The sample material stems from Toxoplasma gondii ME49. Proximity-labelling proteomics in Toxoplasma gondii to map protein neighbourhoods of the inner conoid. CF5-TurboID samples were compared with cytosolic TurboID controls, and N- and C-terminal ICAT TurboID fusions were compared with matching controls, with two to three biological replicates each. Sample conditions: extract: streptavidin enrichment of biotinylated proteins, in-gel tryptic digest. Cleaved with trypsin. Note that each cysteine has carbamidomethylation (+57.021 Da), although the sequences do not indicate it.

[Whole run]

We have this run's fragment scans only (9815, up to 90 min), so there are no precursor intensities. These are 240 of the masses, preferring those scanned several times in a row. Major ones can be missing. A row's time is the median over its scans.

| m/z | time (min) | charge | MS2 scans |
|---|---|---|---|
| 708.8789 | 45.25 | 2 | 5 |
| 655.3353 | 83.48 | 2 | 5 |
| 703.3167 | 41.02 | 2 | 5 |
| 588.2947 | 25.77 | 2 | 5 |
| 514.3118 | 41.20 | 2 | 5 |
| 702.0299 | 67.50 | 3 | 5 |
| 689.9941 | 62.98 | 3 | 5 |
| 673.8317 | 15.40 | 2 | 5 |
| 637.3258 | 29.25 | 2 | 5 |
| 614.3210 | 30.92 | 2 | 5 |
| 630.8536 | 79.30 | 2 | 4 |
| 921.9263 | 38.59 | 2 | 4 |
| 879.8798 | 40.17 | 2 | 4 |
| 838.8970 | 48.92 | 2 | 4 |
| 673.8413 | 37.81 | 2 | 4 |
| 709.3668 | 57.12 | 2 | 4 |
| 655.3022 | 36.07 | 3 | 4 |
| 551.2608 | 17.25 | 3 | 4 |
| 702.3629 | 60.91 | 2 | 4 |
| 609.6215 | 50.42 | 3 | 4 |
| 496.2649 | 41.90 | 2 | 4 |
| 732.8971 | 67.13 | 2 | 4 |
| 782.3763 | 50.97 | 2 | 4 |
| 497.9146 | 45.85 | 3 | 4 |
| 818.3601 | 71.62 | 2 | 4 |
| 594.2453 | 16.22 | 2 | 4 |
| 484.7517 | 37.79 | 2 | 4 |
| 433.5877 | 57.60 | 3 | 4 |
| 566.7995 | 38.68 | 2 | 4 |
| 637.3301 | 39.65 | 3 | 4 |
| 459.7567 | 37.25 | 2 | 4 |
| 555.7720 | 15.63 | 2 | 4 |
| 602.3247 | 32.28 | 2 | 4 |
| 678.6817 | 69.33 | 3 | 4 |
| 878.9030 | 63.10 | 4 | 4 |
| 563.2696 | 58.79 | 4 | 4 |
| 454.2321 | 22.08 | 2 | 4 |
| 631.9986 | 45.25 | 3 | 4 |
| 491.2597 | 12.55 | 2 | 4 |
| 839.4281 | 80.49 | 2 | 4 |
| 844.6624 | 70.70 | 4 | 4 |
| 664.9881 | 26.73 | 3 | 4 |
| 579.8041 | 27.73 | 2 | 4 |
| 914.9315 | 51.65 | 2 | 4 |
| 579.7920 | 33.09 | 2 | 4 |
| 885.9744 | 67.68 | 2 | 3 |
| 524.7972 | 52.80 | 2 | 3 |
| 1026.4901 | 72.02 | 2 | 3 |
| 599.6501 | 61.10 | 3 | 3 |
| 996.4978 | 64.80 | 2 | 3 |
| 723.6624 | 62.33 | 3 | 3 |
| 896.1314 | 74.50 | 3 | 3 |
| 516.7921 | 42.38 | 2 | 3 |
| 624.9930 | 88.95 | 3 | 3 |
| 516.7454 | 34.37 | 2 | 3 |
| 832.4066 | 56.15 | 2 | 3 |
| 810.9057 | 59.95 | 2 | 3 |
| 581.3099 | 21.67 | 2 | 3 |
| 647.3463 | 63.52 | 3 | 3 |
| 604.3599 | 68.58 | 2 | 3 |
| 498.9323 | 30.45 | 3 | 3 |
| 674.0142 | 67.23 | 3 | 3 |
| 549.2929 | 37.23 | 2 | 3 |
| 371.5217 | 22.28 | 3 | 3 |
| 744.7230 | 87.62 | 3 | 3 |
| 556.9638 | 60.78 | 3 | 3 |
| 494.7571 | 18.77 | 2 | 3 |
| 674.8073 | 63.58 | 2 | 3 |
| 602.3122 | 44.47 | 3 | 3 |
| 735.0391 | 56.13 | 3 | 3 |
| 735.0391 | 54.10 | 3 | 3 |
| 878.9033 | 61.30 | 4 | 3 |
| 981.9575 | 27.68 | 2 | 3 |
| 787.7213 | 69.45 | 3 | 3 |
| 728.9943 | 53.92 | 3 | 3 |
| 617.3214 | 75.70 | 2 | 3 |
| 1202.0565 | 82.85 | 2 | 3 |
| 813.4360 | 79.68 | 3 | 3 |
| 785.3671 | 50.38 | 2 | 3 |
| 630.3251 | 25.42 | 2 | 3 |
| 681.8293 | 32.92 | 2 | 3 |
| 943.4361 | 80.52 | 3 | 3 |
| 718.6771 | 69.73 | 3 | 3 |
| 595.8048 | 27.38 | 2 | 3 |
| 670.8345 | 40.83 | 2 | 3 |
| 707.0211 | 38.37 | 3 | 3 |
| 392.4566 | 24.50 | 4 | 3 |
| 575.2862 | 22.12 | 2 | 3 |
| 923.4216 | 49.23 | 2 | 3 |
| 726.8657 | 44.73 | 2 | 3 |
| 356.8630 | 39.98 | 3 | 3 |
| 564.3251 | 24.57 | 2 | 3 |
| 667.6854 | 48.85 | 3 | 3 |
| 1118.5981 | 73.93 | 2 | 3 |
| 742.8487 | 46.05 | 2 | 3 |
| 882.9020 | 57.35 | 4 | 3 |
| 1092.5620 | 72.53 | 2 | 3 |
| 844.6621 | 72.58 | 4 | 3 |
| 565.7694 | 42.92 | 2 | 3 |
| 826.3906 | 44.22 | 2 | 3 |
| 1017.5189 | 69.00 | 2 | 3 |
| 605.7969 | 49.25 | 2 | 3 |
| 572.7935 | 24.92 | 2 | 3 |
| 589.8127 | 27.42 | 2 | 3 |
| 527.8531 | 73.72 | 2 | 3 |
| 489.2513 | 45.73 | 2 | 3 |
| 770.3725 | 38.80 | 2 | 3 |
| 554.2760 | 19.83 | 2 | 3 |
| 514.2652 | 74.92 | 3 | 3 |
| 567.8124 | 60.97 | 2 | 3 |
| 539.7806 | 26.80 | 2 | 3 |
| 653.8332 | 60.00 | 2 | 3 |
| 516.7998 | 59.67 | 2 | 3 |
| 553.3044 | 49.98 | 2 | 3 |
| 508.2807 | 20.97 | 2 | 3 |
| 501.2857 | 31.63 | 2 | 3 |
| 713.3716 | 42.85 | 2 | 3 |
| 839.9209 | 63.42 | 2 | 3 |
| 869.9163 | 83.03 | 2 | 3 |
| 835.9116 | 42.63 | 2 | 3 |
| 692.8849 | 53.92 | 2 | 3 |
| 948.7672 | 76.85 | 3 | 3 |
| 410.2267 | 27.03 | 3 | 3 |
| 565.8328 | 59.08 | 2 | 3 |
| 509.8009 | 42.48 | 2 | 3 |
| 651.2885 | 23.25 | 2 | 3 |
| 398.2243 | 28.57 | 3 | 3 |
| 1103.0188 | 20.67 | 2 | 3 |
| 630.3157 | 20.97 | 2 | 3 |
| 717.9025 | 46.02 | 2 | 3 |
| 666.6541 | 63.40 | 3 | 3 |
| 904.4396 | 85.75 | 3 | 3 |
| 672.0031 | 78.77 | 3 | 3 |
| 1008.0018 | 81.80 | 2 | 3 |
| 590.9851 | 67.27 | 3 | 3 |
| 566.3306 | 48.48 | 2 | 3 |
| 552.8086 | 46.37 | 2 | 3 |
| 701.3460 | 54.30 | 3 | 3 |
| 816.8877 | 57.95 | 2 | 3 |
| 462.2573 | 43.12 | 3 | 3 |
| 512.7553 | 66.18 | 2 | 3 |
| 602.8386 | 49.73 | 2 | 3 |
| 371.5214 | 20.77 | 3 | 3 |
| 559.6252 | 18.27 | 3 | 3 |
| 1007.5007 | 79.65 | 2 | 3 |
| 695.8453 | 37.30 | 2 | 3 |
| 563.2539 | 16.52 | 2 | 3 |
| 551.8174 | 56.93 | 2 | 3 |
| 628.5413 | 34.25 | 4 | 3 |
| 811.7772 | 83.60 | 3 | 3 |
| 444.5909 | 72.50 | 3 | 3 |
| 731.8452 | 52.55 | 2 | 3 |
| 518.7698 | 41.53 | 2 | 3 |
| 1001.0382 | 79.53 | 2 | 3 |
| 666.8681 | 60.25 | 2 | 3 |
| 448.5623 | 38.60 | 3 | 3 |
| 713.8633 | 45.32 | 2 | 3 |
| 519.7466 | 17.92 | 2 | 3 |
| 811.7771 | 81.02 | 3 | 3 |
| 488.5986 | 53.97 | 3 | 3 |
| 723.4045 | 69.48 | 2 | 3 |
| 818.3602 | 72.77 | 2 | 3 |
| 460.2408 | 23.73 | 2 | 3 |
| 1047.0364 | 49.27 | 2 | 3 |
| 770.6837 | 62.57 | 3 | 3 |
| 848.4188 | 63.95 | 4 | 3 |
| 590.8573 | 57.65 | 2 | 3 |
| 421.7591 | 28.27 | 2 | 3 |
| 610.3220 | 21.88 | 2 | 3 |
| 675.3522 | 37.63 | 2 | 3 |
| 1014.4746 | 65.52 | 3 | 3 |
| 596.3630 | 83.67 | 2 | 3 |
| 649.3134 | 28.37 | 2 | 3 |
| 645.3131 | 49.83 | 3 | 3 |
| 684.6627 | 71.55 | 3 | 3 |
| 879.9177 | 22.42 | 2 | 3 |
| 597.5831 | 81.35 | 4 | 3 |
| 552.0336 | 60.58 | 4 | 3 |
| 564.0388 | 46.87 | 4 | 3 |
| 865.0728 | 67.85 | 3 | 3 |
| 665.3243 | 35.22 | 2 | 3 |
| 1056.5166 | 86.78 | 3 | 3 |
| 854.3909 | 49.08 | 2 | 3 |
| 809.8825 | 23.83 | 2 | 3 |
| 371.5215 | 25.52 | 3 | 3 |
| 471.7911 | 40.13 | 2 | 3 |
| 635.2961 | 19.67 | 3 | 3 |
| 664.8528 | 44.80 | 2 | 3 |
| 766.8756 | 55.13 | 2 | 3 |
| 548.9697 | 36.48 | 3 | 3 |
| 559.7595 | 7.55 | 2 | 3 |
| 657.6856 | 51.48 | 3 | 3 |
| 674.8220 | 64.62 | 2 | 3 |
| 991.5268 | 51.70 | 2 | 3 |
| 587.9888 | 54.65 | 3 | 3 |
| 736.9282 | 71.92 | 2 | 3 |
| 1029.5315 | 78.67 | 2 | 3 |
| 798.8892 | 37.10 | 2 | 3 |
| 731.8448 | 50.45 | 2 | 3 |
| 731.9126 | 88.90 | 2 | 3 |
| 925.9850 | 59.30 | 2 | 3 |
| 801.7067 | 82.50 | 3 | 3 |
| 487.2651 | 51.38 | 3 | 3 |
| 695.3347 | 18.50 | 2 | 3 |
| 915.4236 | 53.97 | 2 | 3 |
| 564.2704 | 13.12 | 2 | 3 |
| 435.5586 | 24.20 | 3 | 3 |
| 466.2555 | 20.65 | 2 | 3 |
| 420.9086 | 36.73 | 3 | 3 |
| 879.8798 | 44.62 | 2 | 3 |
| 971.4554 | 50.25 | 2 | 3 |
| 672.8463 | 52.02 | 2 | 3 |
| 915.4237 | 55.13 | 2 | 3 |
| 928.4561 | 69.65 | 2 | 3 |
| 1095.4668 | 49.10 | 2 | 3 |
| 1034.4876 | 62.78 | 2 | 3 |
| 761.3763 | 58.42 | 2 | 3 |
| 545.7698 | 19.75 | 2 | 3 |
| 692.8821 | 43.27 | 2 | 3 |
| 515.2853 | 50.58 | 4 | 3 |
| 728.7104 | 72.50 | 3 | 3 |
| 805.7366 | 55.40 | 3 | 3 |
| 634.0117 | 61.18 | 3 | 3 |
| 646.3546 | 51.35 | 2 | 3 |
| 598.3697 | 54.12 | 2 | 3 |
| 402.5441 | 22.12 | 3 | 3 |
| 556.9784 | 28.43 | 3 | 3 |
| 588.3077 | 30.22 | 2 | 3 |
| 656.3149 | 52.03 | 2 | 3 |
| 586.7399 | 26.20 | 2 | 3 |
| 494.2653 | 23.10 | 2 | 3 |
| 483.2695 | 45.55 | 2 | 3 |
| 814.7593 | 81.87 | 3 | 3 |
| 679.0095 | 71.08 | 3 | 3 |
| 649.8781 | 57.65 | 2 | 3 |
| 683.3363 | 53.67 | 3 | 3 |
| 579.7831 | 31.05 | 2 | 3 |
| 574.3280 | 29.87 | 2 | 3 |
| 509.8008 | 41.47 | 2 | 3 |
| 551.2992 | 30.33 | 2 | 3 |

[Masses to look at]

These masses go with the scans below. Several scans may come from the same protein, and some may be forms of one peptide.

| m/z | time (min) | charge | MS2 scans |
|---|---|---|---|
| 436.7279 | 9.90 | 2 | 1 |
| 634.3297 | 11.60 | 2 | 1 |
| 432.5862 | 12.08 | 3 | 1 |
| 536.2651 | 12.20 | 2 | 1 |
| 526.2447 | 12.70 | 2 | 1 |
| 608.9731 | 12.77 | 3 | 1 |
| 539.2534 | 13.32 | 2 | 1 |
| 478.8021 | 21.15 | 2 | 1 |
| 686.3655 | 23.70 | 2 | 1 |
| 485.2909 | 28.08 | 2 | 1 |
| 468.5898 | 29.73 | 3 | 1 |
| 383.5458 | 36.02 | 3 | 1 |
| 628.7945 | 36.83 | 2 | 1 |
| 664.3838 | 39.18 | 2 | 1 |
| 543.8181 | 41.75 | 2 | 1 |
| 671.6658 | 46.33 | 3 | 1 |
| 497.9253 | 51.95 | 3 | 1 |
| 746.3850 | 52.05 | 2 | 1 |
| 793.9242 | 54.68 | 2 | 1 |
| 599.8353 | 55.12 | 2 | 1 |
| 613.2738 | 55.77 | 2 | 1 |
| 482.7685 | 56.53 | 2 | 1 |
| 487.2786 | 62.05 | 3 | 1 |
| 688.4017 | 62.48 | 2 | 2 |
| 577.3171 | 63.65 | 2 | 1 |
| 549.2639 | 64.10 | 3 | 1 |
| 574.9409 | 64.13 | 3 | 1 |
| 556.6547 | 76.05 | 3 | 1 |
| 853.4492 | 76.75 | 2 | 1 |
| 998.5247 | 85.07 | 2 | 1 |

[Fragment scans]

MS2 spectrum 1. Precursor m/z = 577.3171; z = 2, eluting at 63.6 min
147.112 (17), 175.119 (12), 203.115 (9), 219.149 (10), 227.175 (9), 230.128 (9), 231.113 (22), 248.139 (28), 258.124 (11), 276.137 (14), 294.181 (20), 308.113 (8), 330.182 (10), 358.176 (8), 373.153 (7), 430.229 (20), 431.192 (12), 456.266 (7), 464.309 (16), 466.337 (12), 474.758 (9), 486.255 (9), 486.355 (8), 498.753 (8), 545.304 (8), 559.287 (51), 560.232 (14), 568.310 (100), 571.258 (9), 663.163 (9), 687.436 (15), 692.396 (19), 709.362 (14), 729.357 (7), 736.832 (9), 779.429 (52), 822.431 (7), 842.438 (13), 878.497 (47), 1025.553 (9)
Identified fragments: 147.112 [y1] | 248.139 [a2] | 258.124 [b2-H2O] | 276.137 [b2] | 294.181 [y2] | 358.176 [b3-NH3] | 560.232 [b5-NH3] | 568.310 [p-H2O(2+)] | 692.396 [y6] | 729.357 [b7-H2O] | 779.429 [y7] | 842.438 [b8-H2O] | 878.497 [y8]
Match: QFVSDLGLFK [confident, 99%]
From: ARID/BRIGHT DNA binding domain-containing protein (TGME49_246170, S8ERL9)

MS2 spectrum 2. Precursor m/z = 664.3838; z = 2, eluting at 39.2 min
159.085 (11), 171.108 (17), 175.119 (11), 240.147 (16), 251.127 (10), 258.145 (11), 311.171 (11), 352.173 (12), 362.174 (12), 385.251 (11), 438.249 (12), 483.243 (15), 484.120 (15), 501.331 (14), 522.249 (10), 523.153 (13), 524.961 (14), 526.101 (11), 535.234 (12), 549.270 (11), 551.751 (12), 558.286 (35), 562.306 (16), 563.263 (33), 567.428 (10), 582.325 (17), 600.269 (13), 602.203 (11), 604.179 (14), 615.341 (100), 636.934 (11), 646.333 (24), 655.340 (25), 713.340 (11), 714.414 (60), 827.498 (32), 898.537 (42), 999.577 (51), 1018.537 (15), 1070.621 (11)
Identified fragments: 258.145 [b3] | 311.171 [b4-H2O] | 615.341 [y7] | 714.414 [y8] | 827.498 [y9] | 898.537 [y10] | 999.577 [y11] | 1070.621 [y12]
Match: LGSATALVGPVGTGK [probable, 90%]
From: Signal recognition particle domain protein (TGME49_236140, S8ETE6)

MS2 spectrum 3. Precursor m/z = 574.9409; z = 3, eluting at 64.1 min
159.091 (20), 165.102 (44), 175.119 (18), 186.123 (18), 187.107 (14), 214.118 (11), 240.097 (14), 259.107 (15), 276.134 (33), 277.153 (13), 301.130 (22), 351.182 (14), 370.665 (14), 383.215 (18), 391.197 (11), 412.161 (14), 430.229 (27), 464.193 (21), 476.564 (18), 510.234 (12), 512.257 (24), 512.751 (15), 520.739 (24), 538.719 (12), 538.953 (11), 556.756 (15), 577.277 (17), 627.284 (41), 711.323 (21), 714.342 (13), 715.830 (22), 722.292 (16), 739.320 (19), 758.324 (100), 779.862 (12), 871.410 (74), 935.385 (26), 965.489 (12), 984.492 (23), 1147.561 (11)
Identified fragments: 159.091 [imm. W] | 175.119 [y1] | 259.107 [b2-NH3] | 276.134 [b2] | 277.153 [int(YL)] | 301.130 [int(WN)] | 370.665 [y6-H2O(2+)] | 383.215 [y3] | 391.197 [int(NYL)] | 464.193 [int(WNY)] | 512.257 [y4] | 577.277 [int(WNYL)] | 627.284 [y5] | 711.323 [a5] | 715.830 [y11-NH3(2+)] | 722.292 [b5-NH3] | 739.320 [b5] | 758.324 [y6] | 779.862 [y12-NH3(2+)] | 871.410 [y7] | 965.489 [b7] | 984.492 [y8] | 1147.561 [y9]
Match: FQWNYLIMDEAHR [confident, 99%]
From: SWI2/SNF2 ISWI-like (AT hook) (TGME49_273870, S8F5C2)

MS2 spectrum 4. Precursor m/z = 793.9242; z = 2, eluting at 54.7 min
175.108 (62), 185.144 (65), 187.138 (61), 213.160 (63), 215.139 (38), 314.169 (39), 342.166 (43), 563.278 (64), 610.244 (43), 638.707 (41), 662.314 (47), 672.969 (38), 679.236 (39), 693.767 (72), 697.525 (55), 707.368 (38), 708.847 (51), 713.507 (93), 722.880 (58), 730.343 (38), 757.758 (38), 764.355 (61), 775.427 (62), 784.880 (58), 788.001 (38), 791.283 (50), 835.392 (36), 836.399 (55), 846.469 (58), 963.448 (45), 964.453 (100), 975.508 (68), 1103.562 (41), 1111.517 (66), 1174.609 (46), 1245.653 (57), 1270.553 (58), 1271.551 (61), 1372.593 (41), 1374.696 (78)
Identified fragments: 213.160 [b2] | 314.169 [int(LEA)] | 563.278 [y5] | 775.427 [y7] | 846.469 [y8] | 975.508 [y9] | 1103.562 [y10] | 1174.609 [y11] | 1245.653 [y12] | 1374.696 [y13]
Match: VLEAAQEALVSSVDR [confident, 99%]
From: Signal recognition particle domain protein (TGME49_236140, S8ETE6)
Likely co-fragmented peptide: TITCFGAASMQGWR [z=2] - 215.139 [b2] | 764.355 [y6] | 835.392 [y7] | 963.448 [y9] | 1270.553 [y11]

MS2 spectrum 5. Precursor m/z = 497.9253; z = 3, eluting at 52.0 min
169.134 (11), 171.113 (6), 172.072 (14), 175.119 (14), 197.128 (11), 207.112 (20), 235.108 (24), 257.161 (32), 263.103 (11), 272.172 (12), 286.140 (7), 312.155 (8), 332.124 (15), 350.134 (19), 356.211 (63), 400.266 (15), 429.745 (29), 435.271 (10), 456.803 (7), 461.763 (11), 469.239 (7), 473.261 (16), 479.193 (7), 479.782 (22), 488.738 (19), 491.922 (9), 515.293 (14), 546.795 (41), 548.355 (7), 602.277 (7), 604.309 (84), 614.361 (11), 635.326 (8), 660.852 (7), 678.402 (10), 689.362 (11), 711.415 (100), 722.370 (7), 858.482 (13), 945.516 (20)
Identified fragments: 169.134 [int(PV-CO)] | 171.113 [int(GL)] | 172.072 [b3] | 175.119 [y1] | 197.128 [int(PV)] | 207.112 [int(FS-CO)] | 235.108 [int(FS)] | 263.103 [int(DF)] | 272.172 [y2] | 286.140 [int(GLD)] | 312.155 [int(PVD)] | 332.124 [int(DFS-H2O)] | 350.134 [int(DFS)] | 356.211 [y6(2+)] | 400.266 [y3] | 429.745 [y7(2+)] | 473.261 [y8(2+)] | 491.922 [p-H2O(3+)] | 515.293 [y4] | 546.795 [y9(2+)] | 604.309 [y10(2+)] | 614.361 [y5] | 660.852 [y11(2+)] | 689.362 [y12(2+)] | 711.415 [y6] | 858.482 [y7] | 945.516 [y8]
Match: GGGLDFSFPVDKPR [confident, 99%]
From: RNA recognition motif-containing protein (TGME49_304760, S8GDK9)

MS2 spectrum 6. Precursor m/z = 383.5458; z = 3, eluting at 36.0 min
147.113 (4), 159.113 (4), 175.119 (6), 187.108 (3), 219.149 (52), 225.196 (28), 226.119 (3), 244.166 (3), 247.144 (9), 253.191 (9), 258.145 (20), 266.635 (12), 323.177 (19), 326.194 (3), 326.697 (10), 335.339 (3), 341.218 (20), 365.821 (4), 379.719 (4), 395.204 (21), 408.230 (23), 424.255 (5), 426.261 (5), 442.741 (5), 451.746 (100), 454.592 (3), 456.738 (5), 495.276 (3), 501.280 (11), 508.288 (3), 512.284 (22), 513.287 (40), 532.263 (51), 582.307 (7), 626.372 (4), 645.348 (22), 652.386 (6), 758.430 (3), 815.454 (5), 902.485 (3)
Identified fragments: 159.113 [int(VS-CO)] | 175.119 [y1] | 187.108 [int(VS)] | 219.149 [a2] | 247.144 [b2] | 258.145 [int(SGL)] | 266.635 [y4(2+)] | 323.177 [y5(2+)] | 379.719 [y6(2+)] | 395.204 [y3] | 408.230 [y7(2+)] | 442.741 [y8-H2O(2+)] | 451.746 [y8(2+)] | 501.280 [y9(2+)] | 532.263 [y4] | 645.348 [y5] | 758.430 [y6] | 815.454 [y7] | 902.485 [y8]
Match: FVSGLIHYGR [confident, 99%]
From: SWI2/SNF2 ISWI-like (AT hook) (TGME49_273870, S8F5C2)

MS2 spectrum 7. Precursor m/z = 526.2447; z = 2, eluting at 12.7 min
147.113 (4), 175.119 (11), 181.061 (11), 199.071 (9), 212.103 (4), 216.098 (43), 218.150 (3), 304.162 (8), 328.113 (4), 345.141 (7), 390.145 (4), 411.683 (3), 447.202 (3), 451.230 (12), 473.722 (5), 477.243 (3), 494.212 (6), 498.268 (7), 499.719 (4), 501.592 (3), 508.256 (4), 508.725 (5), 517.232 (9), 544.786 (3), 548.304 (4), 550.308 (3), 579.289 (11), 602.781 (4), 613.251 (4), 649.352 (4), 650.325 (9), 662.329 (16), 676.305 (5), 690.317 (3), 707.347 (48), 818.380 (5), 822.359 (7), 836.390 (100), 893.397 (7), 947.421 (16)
Identified fragments: 175.119 [y1] | 199.071 [b2-NH3] | 216.098 [b2] | 304.162 [y2] | 328.113 [b3-NH3] | 345.141 [b3] | 451.230 [y3] | 473.722 [y8-H2O(2+)] | 579.289 [y4] | 650.325 [y5] | 690.317 [y6-NH3] | 707.347 [y6] | 818.380 [y7-H2O] | 836.390 [y7] | 947.421 [y8-NH3]
Match: SQEGAQFER [confident, 99%]
From: Eukaryotic peptide chain release factor subunit 1 (TGME49_304710, A0A125YSN1)

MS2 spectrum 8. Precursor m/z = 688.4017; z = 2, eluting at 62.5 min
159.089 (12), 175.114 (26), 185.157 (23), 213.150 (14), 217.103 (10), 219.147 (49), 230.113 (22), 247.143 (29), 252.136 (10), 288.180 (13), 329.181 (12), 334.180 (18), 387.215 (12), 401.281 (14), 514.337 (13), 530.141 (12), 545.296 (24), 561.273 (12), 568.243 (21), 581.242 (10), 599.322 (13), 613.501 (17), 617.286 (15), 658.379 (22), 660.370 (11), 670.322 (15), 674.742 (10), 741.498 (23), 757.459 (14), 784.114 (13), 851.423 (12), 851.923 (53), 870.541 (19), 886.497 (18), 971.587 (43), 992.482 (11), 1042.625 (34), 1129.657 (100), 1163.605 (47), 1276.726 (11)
Identified fragments: 219.147 [a2] | 247.143 [b2] | 334.180 [b3] | 741.498 [y6] | 870.541 [y7] | 971.587 [y8] | 1042.625 [y9] | 1129.657 [y10] | 1276.726 [y11]
Match: VFSATEQVLLLR [confident, 99%]
From: Signal recognition particle domain protein (TGME49_236140, S8ETE6)

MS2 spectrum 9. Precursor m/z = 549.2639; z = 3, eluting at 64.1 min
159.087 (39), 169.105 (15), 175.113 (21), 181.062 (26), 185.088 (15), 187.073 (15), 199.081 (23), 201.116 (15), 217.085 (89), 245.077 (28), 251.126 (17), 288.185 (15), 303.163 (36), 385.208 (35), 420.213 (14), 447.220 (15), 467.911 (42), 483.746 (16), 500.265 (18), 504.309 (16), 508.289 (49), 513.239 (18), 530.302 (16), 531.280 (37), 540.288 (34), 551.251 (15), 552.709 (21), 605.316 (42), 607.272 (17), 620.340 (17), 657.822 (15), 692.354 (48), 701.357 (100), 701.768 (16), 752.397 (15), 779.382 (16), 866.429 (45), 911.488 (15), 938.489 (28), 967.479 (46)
Identified fragments: 217.085 [a2] | 245.077 [b2] | 303.163 [y4(2+)] | 605.316 [y4] | 692.354 [y12-H2O(2+)] | 701.357 [y12(2+)] | 866.429 [y7] | 967.479 [y8]
Match: DEPSLHTGGFPFWR [probable, 90%]
From: RNA recognition motif-containing protein (TGME49_304760, S8GDK9)

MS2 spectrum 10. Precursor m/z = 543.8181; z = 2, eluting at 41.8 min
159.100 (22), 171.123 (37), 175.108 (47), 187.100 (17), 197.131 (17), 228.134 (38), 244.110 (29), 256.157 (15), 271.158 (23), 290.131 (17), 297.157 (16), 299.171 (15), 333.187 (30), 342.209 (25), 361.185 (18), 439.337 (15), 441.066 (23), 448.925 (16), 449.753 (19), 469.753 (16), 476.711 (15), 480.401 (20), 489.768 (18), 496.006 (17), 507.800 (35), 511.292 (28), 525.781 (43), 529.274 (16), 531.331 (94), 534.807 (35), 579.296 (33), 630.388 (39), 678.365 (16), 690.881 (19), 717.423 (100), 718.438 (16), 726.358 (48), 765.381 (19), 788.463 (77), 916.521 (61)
Identified fragments: 228.134 [b3] | 299.171 [b4] | 449.753 [y10-H2O(2+)] | 531.331 [y5] | 534.807 [p-H2O(2+)] | 630.388 [y6] | 717.423 [y7] | 788.463 [y8] | 916.521 [y10]
Match: GLGAASVGSLVR [confident, 99%]
From: Signal recognition particle domain protein (TGME49_236140, S8ETE6)

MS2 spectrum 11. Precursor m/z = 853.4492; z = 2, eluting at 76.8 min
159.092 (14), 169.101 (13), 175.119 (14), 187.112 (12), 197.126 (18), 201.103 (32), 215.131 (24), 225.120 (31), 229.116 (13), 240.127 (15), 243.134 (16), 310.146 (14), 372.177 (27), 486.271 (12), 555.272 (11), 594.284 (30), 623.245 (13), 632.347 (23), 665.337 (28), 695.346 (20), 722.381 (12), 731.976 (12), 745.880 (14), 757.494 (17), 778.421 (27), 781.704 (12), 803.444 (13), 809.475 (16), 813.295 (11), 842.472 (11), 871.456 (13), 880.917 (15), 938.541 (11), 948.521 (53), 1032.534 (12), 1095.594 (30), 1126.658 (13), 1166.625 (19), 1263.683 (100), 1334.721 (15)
Identified fragments: 175.119 [y1] | 243.134 [b2] | 372.177 [b3] | 486.271 [int(PAFGL)] | 632.347 [y13(2+)] | 665.337 [y7] | 778.421 [y8] | 948.521 [y10] | 1095.594 [y11] | 1166.625 [y12] | 1263.683 [y13] | 1334.721 [y14]
Match: ELEAPAFGLLAGYGAAR [confident, 99%]
From: ARID/BRIGHT DNA binding domain-containing protein (TGME49_246170, S8ERL9)

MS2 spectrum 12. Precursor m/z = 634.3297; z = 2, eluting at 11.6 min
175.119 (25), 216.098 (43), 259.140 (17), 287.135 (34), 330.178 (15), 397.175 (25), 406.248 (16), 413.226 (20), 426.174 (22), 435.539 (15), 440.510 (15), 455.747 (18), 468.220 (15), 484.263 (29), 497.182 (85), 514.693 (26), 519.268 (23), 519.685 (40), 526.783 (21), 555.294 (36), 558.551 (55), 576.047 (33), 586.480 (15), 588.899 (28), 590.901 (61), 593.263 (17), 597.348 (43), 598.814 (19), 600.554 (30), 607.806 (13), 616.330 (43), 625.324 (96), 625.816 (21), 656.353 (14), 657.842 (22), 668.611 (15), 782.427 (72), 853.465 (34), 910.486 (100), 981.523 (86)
Identified fragments: 175.119 [y1] | 216.098 [b3] | 259.140 [y2-NH3] | 287.135 [b4] | 413.226 [y3] | 455.747 [y9(2+)] | 468.220 [b7-H2O] | 484.263 [y4] | 526.783 [y11(2+)] | 555.294 [y12(2+)] | 597.348 [y5] | 598.814 [y13(2+)] | 625.324 [p-H2O(2+)] | 625.816 [p-NH3(2+)] | 782.427 [y7] | 853.465 [y8] | 910.486 [y9] | 981.523 [y10]
Match: ASGAAGAGQLAHTR [confident, 99%]
From: Coatomer subunit gamma (TGME49_273370, A0A125YNC3)

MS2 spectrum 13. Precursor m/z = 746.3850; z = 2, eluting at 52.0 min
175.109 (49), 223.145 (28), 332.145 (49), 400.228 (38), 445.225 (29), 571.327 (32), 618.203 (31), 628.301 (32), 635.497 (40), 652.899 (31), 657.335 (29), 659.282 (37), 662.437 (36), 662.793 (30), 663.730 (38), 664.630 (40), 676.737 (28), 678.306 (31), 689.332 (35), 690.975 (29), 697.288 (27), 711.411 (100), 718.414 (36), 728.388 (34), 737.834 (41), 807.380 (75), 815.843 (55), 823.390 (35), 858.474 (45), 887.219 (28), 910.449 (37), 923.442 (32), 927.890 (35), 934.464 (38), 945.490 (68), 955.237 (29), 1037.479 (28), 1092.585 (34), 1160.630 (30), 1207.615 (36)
Identified fragments: 711.411 [y6] | 858.474 [y7] | 1092.585 [y9] | 1207.615 [y10]
Match: GGGLDFSFPVDKPR [probable, 90%]
From: RNA recognition motif-containing protein (TGME49_304760, S8GDK9)

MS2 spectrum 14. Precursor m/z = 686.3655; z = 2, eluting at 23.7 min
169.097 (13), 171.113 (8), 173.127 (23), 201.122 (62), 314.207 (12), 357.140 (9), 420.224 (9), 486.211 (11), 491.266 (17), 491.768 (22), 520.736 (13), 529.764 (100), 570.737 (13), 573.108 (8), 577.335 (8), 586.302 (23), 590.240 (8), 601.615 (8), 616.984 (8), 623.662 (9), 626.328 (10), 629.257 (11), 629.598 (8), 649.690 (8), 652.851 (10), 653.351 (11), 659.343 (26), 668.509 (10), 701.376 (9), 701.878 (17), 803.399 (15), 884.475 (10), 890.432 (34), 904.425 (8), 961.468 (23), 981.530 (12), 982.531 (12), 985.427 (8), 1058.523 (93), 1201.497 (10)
Identified fragments: 169.097 [int(PA)] | 173.127 [a2] | 201.122 [b2] | 314.207 [b3] | 529.764 [y12(2+)] | 586.302 [y13(2+)] | 659.343 [y7] | 803.399 [y9] | 890.432 [y10] | 961.468 [y11] | 1058.523 [y12]
Match: TVLPASGSPGASATR [probable, 90%]
From: Signal recognition particle domain protein (TGME49_236140, S8ETE6)

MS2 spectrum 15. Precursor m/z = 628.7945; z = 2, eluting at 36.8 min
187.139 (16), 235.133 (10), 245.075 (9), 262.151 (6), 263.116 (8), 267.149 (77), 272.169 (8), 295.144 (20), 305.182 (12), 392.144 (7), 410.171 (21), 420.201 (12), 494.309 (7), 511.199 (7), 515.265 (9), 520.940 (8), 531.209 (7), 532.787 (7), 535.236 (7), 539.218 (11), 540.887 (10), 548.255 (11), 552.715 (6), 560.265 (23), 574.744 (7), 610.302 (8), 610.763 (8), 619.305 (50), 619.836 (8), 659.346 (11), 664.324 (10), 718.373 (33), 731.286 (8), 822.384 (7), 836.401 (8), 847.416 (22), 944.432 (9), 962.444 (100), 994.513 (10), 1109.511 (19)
Identified fragments: 245.075 [int(DE)] | 267.149 [a2] | 295.144 [b2] | 305.182 [y3] | 392.144 [int(FDE)] | 410.171 [b3] | 539.218 [b4] | 619.305 [y6] | 718.373 [y7] | 847.416 [y8] | 944.432 [y9-H2O] | 962.444 [y9] | 1109.511 [y10]
Match: FFDEVAQDTGK [confident, 99%]
From: Eukaryotic peptide chain release factor subunit 1 (TGME49_304710, A0A125YSN1)

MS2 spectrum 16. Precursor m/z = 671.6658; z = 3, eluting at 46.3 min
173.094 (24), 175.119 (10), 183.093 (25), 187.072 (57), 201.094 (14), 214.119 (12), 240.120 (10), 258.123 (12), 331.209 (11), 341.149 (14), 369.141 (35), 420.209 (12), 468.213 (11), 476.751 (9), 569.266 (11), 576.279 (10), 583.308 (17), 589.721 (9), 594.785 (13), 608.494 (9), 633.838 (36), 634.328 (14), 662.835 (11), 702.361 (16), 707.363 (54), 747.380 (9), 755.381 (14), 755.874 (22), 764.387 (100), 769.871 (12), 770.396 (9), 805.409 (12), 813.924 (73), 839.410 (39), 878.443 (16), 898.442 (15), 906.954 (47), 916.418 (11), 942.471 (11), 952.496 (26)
Identified fragments: 173.094 [a2] | 175.119 [y1] | 187.072 [int(GE)] | 214.119 [int(VN)] | 331.209 [y3] | 369.141 [b4-H2O] | 420.209 [y7(2+)] | 468.213 [b5-H2O] | 476.751 [y8(2+)] | 583.308 [y10(2+)] | 633.838 [y11(2+)] | 707.363 [y12(2+)] | 755.381 [y13-H2O(2+)] | 755.874 [y13-NH3(2+)] | 764.387 [y13(2+)] | 805.409 [y14-NH3(2+)] | 813.924 [y14(2+)] | 839.410 [y7] | 878.443 [y15(2+)] | 898.442 [y16-NH3(2+)] | 906.954 [y16(2+)] | 942.471 [y17(2+)] | 952.496 [y8]
Match: EAGEVNFTNVLHNQEGVR [confident, 99%]
From: RNA recognition motif-containing protein (TGME49_304760, S8GDK9)

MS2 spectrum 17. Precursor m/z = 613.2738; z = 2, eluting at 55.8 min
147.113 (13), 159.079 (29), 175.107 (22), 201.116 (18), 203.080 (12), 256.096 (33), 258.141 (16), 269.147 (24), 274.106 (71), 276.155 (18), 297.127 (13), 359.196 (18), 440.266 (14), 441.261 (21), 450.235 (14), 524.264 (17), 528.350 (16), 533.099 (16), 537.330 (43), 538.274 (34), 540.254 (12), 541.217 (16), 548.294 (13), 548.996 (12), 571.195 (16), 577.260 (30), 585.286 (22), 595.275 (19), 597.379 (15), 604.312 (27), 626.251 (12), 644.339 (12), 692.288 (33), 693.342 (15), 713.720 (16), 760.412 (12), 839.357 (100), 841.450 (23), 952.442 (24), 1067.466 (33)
Identified fragments: 147.113 [y1] | 256.096 [b3-H2O] | 274.106 [b3] | 276.155 [y2] | 577.260 [y4] | 692.288 [y5] | 839.357 [y6] | 952.442 [y7] | 1067.466 [y8]
Match: ASDLFDWDEK [confident, 99%]
From: aconitate hydratase (TGME49_226730, A0A125YJV5)

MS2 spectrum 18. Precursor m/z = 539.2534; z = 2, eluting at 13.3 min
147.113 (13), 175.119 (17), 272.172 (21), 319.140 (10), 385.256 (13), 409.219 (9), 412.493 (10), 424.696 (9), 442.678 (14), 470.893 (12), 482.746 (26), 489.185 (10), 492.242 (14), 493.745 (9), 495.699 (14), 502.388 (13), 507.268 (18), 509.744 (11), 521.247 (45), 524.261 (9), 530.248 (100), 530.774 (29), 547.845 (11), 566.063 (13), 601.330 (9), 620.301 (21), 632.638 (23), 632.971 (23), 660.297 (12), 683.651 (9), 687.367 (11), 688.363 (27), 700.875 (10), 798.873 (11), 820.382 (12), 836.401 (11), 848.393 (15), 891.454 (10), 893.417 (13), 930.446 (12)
Identified fragments: 175.119 [y1] | 272.172 [y2] | 385.256 [y3] | 424.696 [y7(2+)] | 530.248 [p-H2O(2+)] | 601.330 [y5] | 688.363 [y6] | 848.393 [y7]
Match: QTCSSEIPR [confident, 99%]
From: Uncharacterized protein (TGME49_203120, S8GE87)

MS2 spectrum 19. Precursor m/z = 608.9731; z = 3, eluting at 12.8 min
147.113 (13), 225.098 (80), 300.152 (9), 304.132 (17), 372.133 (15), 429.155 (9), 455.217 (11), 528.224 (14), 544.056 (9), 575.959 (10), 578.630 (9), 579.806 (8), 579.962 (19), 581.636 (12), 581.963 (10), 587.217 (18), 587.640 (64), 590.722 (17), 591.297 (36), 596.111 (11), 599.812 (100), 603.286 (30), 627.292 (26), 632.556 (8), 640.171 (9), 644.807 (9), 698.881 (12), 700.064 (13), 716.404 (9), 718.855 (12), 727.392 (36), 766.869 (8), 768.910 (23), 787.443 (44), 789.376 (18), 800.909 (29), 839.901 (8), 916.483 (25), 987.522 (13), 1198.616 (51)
Identified fragments: 147.113 [y1] | 225.098 [b2] | 304.132 [int(M(+15.99)GV)] | 372.133 [b3] | 429.155 [b4] | 455.217 [b9(2+)] | 528.224 [b5] | 579.962 [y16(3+)] | 587.640 [p-CH4SO(3+)] | 591.297 [y11-NH3(2+)] | 599.812 [y11(2+)] | 627.292 [b6] | 698.881 [y13(2+)] | 716.404 [y6] | 727.392 [y14(2+)] | 768.910 [y15-CH4SO(2+)] | 787.443 [y7] | 789.376 [b15(2+)] | 800.909 [y15(2+)] | 839.901 [b16(2+)] | 916.483 [y8] | 987.522 [y9] | 1198.616 [y11]
Match: SHM(+15.99)GVVPNAEANRPTTK [confident, 99%]
From: Uncharacterized protein (TGME49_203120, S8GE87)

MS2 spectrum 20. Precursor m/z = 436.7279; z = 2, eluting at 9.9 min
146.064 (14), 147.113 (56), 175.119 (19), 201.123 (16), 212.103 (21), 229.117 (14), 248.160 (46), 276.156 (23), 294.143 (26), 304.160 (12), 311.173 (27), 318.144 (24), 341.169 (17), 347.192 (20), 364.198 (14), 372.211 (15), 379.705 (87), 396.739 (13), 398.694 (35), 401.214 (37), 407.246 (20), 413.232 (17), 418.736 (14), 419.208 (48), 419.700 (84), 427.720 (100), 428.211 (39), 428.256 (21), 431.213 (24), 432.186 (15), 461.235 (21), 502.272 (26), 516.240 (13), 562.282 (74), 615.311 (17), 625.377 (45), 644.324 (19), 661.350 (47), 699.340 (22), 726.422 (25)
Identified fragments: 147.113 [y1] | 201.123 [int(VT)] | 212.103 [b2] | 276.156 [y2] | 294.143 [b3-NH3] | 311.173 [b3] | 347.192 [y3] | 379.705 [y7(2+)] | 427.720 [p-H2O(2+)] | 428.211 [p-NH3(2+)] | 461.235 [y4] | 562.282 [y5] | 644.324 [y6-NH3] | 661.350 [y6]
Match: NPVTNAEK [confident, 99%]
From: Eukaryotic peptide chain release factor subunit 1 (TGME49_304710, A0A125YSN1)

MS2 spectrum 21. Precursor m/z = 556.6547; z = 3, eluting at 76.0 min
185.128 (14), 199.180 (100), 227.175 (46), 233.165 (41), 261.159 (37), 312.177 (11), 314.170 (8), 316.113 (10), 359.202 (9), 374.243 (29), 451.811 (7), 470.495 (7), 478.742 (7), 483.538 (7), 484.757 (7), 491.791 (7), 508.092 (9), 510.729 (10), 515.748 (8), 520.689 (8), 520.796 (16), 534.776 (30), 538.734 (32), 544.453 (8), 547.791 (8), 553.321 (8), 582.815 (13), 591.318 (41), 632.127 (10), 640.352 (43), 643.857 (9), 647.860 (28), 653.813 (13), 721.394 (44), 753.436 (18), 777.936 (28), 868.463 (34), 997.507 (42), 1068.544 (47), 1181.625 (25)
Identified fragments: 185.128 [int(LA)] | 199.180 [a2] | 227.175 [b2] | 233.165 [int(LF-CO)] | 261.159 [int(LF)] | 312.177 [y2] | 314.170 [int(LAE)] | 316.113 [int(AED)] | 374.243 [b3] | 534.776 [y9(2+)] | 553.321 [y4] | 591.318 [y10(2+)] | 640.352 [y5] | 647.860 [y11(2+)] | 721.394 [y12(2+)] | 753.436 [y6] | 777.936 [y13(2+)] | 868.463 [y7] | 997.507 [y8] | 1068.544 [y9] | 1181.625 [y10]
Match: LLFLLAEDISLQHR [confident, 99%]
From: Uncharacterized protein (TGME49_203120, S8GE87)

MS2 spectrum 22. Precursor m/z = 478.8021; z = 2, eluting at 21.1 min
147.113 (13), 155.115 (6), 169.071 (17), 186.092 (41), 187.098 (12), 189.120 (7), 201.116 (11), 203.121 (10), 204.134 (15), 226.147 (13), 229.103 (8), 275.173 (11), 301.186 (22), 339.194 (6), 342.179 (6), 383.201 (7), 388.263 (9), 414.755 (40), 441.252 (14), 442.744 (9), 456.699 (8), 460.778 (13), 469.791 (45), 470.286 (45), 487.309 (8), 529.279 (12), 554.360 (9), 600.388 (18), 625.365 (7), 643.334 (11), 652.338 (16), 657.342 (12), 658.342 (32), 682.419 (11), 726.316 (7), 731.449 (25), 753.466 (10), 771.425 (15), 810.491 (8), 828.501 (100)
Identified fragments: 147.113 [y1] | 204.134 [y2] | 275.173 [y3] | 414.755 [y8(2+)] | 441.252 [int(PMIV)] | 469.791 [p-H2O(2+)] | 731.449 [y7] | 753.466 [b7] | 810.491 [b8] | 828.501 [y8]
Match: KPMIVLAGK [confident, 99%]
From: aconitate hydratase (TGME49_226730, A0A125YJV5)

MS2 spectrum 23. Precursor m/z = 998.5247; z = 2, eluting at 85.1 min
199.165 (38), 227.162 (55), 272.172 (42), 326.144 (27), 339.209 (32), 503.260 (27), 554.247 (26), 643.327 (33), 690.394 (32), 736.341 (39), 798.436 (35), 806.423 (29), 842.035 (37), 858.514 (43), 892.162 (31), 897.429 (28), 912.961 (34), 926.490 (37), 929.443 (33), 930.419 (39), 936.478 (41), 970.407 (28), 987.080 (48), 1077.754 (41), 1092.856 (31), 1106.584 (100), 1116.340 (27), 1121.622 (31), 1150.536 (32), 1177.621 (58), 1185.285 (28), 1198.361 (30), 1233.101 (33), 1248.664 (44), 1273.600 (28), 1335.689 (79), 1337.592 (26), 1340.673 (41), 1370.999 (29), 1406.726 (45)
Identified fragments: 272.172 [y2] | 936.478 [y8] | 1106.584 [y10] | 1177.621 [y11] | 1248.664 [y12] | 1335.689 [y13] | 1406.726 [y14]
Match: LLESFASAAGLSLSTFEPR [probable, 90%]
From: SWI2/SNF2 ISWI-like (AT hook) (TGME49_273870, S8F5C2)

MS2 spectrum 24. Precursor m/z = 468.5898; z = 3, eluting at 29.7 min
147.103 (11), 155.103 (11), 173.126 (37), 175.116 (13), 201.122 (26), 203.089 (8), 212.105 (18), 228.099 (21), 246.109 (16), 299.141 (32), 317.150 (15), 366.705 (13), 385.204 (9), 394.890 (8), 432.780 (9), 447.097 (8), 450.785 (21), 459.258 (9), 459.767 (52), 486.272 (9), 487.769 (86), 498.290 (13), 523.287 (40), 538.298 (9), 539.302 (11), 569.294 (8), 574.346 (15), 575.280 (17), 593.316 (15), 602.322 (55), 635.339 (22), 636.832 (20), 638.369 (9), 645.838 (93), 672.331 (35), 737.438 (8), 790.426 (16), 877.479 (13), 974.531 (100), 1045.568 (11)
Identified fragments: 173.126 [a2] | 201.122 [b2] | 228.099 [int(SGT-H2O)] | 246.109 [int(SGT)] | 487.769 [y8(2+)] | 523.287 [y9(2+)] | 593.316 [y11-H2O(2+)] | 602.322 [y11(2+)] | 636.832 [y12-H2O(2+)] | 645.838 [y12(2+)] | 877.479 [y7] | 974.531 [y8] | 1045.568 [y9]
Match: LSGTAPSSEWLKK [probable, 90%]
From: Uncharacterized protein (TGME49_203120, S8GE87)

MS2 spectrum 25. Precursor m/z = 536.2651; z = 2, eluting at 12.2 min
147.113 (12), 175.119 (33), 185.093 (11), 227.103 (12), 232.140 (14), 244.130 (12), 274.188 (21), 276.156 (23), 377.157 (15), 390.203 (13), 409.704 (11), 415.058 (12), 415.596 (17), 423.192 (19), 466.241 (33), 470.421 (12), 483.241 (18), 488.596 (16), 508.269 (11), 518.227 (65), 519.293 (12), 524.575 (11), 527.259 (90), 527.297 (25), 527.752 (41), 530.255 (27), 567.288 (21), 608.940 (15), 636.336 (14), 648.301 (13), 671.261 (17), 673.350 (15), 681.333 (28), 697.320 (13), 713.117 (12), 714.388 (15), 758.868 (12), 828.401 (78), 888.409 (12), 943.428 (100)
Identified fragments: 175.119 [y1] | 227.103 [b2-NH3] | 244.130 [b2] | 466.241 [y4] | 527.259 [p-H2O(2+)] | 527.752 [p-NH3(2+)] | 567.288 [y5] | 681.333 [y6] | 828.401 [y7] | 943.428 [y8]
Match: KDFNTYGAR [confident, 99%]
From: aconitate hydratase (TGME49_226730, A0A125YJV5)

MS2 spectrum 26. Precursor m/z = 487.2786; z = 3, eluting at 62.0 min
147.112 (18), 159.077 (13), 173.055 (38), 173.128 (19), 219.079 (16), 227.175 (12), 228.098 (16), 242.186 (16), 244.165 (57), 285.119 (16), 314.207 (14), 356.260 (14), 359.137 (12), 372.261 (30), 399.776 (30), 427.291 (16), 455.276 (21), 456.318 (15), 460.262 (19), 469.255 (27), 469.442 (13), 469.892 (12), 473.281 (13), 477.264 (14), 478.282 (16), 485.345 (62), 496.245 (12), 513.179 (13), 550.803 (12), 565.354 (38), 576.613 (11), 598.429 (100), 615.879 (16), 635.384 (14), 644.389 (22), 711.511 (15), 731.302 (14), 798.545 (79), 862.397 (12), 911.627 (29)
Identified fragments: 147.112 [y1] | 159.077 [int(GT)] | 173.055 [b2] | 219.079 [int(SM)] | 227.175 [int(LI)] | 242.186 [int(IK)] | 244.165 [y2] | 314.207 [int(ISL)] | 356.260 [y6(2+)] | 372.261 [y3] | 399.776 [y7(2+)] | 427.291 [int(ISLI)] | 456.318 [y8(2+)] | 485.345 [y4] | 565.354 [y10(2+)] | 598.429 [y5] | 615.879 [y11(2+)] | 635.384 [y12-H2O(2+)] | 644.389 [y12(2+)] | 711.511 [y6] | 731.302 [b8-H2O] | 798.545 [y7] | 862.397 [b9] | 911.627 [y8]
Match: GN(+0.98)GTSMISLIIKPK [probable, 95%]
From: Eukaryotic peptide chain release factor subunit 1 (TGME49_304710, A0A125YSN1)

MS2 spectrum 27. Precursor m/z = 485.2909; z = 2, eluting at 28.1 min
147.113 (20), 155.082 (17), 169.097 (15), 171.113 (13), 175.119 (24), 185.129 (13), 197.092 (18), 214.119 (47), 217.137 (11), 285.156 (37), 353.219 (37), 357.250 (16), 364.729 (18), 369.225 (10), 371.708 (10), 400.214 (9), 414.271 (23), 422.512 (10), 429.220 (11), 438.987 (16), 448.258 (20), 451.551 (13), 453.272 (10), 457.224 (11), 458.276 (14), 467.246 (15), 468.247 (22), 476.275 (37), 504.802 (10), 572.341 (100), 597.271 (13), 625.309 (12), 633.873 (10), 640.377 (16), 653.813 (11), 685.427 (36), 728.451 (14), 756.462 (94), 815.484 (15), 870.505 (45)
Identified fragments: 147.113 [y1] | 155.082 [int(GP)] | 185.129 [int(AI)] | 197.092 [b2-NH3] | 214.119 [b2] | 285.156 [b3] | 357.250 [y3] | 414.271 [y4] | 468.247 [b5-NH3] | 572.341 [y6] | 685.427 [y7] | 756.462 [y8] | 870.505 [y9]
Match: VNAISAGPLK [confident, 99%]
From: Enoyl-acyl carrier reductase ENR (ENR, A0A125YZR0)

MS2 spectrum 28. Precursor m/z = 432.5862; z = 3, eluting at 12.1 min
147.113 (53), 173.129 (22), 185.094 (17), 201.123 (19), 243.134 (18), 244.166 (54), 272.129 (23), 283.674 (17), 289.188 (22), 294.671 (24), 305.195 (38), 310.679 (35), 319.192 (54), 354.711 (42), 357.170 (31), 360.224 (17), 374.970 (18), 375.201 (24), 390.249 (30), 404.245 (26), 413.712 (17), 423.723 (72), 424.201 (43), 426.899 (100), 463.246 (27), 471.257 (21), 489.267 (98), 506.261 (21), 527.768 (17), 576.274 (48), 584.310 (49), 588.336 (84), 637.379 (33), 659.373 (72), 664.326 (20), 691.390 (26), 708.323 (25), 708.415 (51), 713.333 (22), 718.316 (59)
Identified fragments: 147.113 [y1] | 185.094 [int(PS)] | 201.123 [y2-NH3] | 283.674 [b5(2+)] | 289.188 [y3] | 294.671 [y6(2+)] | 310.679 [b6-NH3(2+)] | 319.192 [b6(2+)] | 354.711 [b7(2+)] | 360.224 [y4] | 404.245 [b8(2+)] | 471.257 [y5-H2O] | 489.267 [y5] | 588.336 [y6] | 637.379 [b6] | 659.373 [y7] | 691.390 [b7-NH3] | 708.415 [b7]
Match: KRPSPAAVEAAAK [confident, 99%]
From: ARID/BRIGHT DNA binding domain-containing protein (TGME49_246170, S8ERL9)

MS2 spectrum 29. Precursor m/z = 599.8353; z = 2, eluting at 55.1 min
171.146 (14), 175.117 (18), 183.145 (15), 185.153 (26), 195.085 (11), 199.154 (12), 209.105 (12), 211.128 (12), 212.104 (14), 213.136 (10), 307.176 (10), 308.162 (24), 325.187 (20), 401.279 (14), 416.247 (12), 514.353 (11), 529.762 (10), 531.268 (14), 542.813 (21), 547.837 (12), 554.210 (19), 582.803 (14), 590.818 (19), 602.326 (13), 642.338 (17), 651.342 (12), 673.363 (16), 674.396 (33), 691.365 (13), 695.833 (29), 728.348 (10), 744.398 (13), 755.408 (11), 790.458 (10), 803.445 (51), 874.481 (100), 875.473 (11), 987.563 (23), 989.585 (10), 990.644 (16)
Identified fragments: 175.117 [y1] | 212.104 [b2] | 307.176 [b3-H2O] | 308.162 [b3-NH3] | 325.187 [b3] | 542.813 [y9(2+)] | 674.396 [y5] | 803.445 [y6] | 874.481 [y7] | 987.563 [y8]
Match: NPLAECLLIR [confident, 99%]
From: Coatomer subunit gamma (TGME49_273370, A0A125YNC3)

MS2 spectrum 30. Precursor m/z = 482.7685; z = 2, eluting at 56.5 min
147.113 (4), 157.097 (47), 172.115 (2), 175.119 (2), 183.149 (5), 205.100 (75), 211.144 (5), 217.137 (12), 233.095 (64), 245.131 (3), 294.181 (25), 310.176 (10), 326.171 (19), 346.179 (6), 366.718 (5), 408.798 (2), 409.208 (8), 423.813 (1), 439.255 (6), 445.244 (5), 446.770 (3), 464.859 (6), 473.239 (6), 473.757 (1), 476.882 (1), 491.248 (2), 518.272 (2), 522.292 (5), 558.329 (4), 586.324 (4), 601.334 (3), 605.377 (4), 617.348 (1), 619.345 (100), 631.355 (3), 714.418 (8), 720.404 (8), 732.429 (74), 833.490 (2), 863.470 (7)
Identified fragments: 175.119 [y1] | 217.137 [a2] | 245.131 [b2] | 605.377 [y5] | 720.404 [y6] | 833.490 [y7]
Match: MLDAFLVR [probable, 90%]
From: ARID/BRIGHT DNA binding domain-containing protein (TGME49_246170, S8ERL9)
Likely co-fragmented peptide: TMLPLDFK [z=2] - 147.113 [y1] | 233.095 [b2] | 294.181 [y2] | 346.179 [b3] | 409.208 [y3] | 522.292 [y4] | 619.345 [y5] | 732.429 [y6] | 863.470 [y7]

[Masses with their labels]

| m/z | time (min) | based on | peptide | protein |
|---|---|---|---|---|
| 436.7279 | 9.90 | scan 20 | NPVTNAEK | Eukaryotic peptide chain release factor subunit 1 (A0A125YSN1) |
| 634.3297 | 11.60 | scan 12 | ASGAAGAGQLAHTR | Coatomer subunit gamma (A0A125YNC3) |
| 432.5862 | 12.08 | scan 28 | KRPSPAAVEAAAK | ARID/BRIGHT DNA binding domain-containing protein (S8ERL9) |
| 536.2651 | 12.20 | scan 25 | KDFNTYGAR | aconitate hydratase (A0A125YJV5) |
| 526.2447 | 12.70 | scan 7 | SQEGAQFER | Eukaryotic peptide chain release factor subunit 1 (A0A125YSN1) |
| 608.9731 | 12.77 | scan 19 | SHM(+15.99)GVVPNAEANRPTTK | Uncharacterized protein (S8GE87) |
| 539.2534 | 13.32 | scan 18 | QTCSSEIPR | Uncharacterized protein (S8GE87) |
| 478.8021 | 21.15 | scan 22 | KPMIVLAGK | aconitate hydratase (A0A125YJV5) |
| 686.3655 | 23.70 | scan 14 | TVLPASGSPGASATR | Signal recognition particle domain protein (S8ETE6) |
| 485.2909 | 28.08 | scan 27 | VNAISAGPLK | ENR |
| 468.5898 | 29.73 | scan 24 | LSGTAPSSEWLKK | Uncharacterized protein (S8GE87) |
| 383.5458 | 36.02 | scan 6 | FVSGLIHYGR | SWI2/SNF2 ISWI-like (AT hook) (S8F5C2) |
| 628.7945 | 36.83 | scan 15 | FFDEVAQDTGK | Eukaryotic peptide chain release factor subunit 1 (A0A125YSN1) |
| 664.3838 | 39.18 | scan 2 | LGSATALVGPVGTGK | Signal recognition particle domain protein (S8ETE6) |
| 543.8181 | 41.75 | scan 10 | GLGAASVGSLVR | Signal recognition particle domain protein (S8ETE6) |
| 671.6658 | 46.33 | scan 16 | EAGEVNFTNVLHNQEGVR | RNA recognition motif-containing protein (S8GDK9) |
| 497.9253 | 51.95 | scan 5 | GGGLDFSFPVDKPR | RNA recognition motif-containing protein (S8GDK9) |
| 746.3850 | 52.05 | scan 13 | GGGLDFSFPVDKPR | RNA recognition motif-containing protein (S8GDK9) |
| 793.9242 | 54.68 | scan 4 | VLEAAQEALVSSVDR | Signal recognition particle domain protein (S8ETE6) |
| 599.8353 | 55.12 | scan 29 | NPLAECLLIR | Coatomer subunit gamma (A0A125YNC3) |
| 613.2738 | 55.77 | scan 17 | ASDLFDWDEK | aconitate hydratase (A0A125YJV5) |
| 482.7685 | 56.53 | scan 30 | MLDAFLVR | ARID/BRIGHT DNA binding domain-containing protein (S8ERL9) |
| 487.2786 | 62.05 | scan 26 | GN(+0.98)GTSMISLIIKPK | Eukaryotic peptide chain release factor subunit 1 (A0A125YSN1) |
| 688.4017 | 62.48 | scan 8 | VFSATEQVLLLR | Signal recognition particle domain protein (S8ETE6) |
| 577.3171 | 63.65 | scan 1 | QFVSDLGLFK | ARID/BRIGHT DNA binding domain-containing protein (S8ERL9) |
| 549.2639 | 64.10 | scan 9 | DEPSLHTGGFPFWR | RNA recognition motif-containing protein (S8GDK9) |
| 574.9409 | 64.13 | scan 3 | FQWNYLIMDEAHR | SWI2/SNF2 ISWI-like (AT hook) (S8F5C2) |
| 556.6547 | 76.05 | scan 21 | LLFLLAEDISLQHR | Uncharacterized protein (S8GE87) |
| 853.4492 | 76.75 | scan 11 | ELEAPAFGLLAGYGAAR | ARID/BRIGHT DNA binding domain-containing protein (S8ERL9) |
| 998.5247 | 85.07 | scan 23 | LLESFASAAGLSLSTFEPR | SWI2/SNF2 ISWI-like (AT hook) (S8F5C2) |

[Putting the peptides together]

- Scans 1, 11, 28 and 30: 4 peptides of ARID/BRIGHT DNA binding domain-containing protein (TGME49_246170, S8ERL9). These scans cover residues 740-747, 912-928, 1255-1264 and 1715-1727 of its 2713 residues.
- Scans 2, 4, 8, 10 and 14: 5 peptides of Signal recognition particle domain protein (TGME49_236140, S8ETE6). These scans cover residues 162-173, 338-352, 560-574, 691-705 and 907-918 of its 1057 residues.
- Scans 3, 6 and 23: 3 peptides of SWI2/SNF2 ISWI-like (AT hook) (TGME49_273870, S8F5C2). These scans cover residues 320-332, 936-954 and 1198-1207 of its 1556 residues.
- Scans 5, 9, 13 and 16: 3 peptides of RNA recognition motif-containing protein (TGME49_304760, S8GDK9). These scans cover residues 343-360, 585-598 and 968-981 of its 1335 residues.
- Scans 7, 15, 20 and 26: 4 peptides of Eukaryotic peptide chain release factor subunit 1 (TGME49_304710, A0A125YSN1). These scans cover residues 412-425, 673-683, 718-725 and 777-785 of its 814 residues.
- Scans 12 and 29: 2 peptides of Coatomer subunit gamma (TGME49_273370, A0A125YNC3). These scans cover residues 242-251 and 696-709 of its 1044 residues.
- Scans 17, 22 and 25: 3 peptides of aconitate hydratase (TGME49_226730, A0A125YJV5). These scans cover residues 789-798, 863-871 and 923-931 of its 1055 residues.
- Scans 18, 19, 21 and 24: 4 peptides of Uncharacterized protein (TGME49_203120, S8GE87). These scans cover residues 200-208, 279-291, 356-369 and 461-477 of its 516 residues.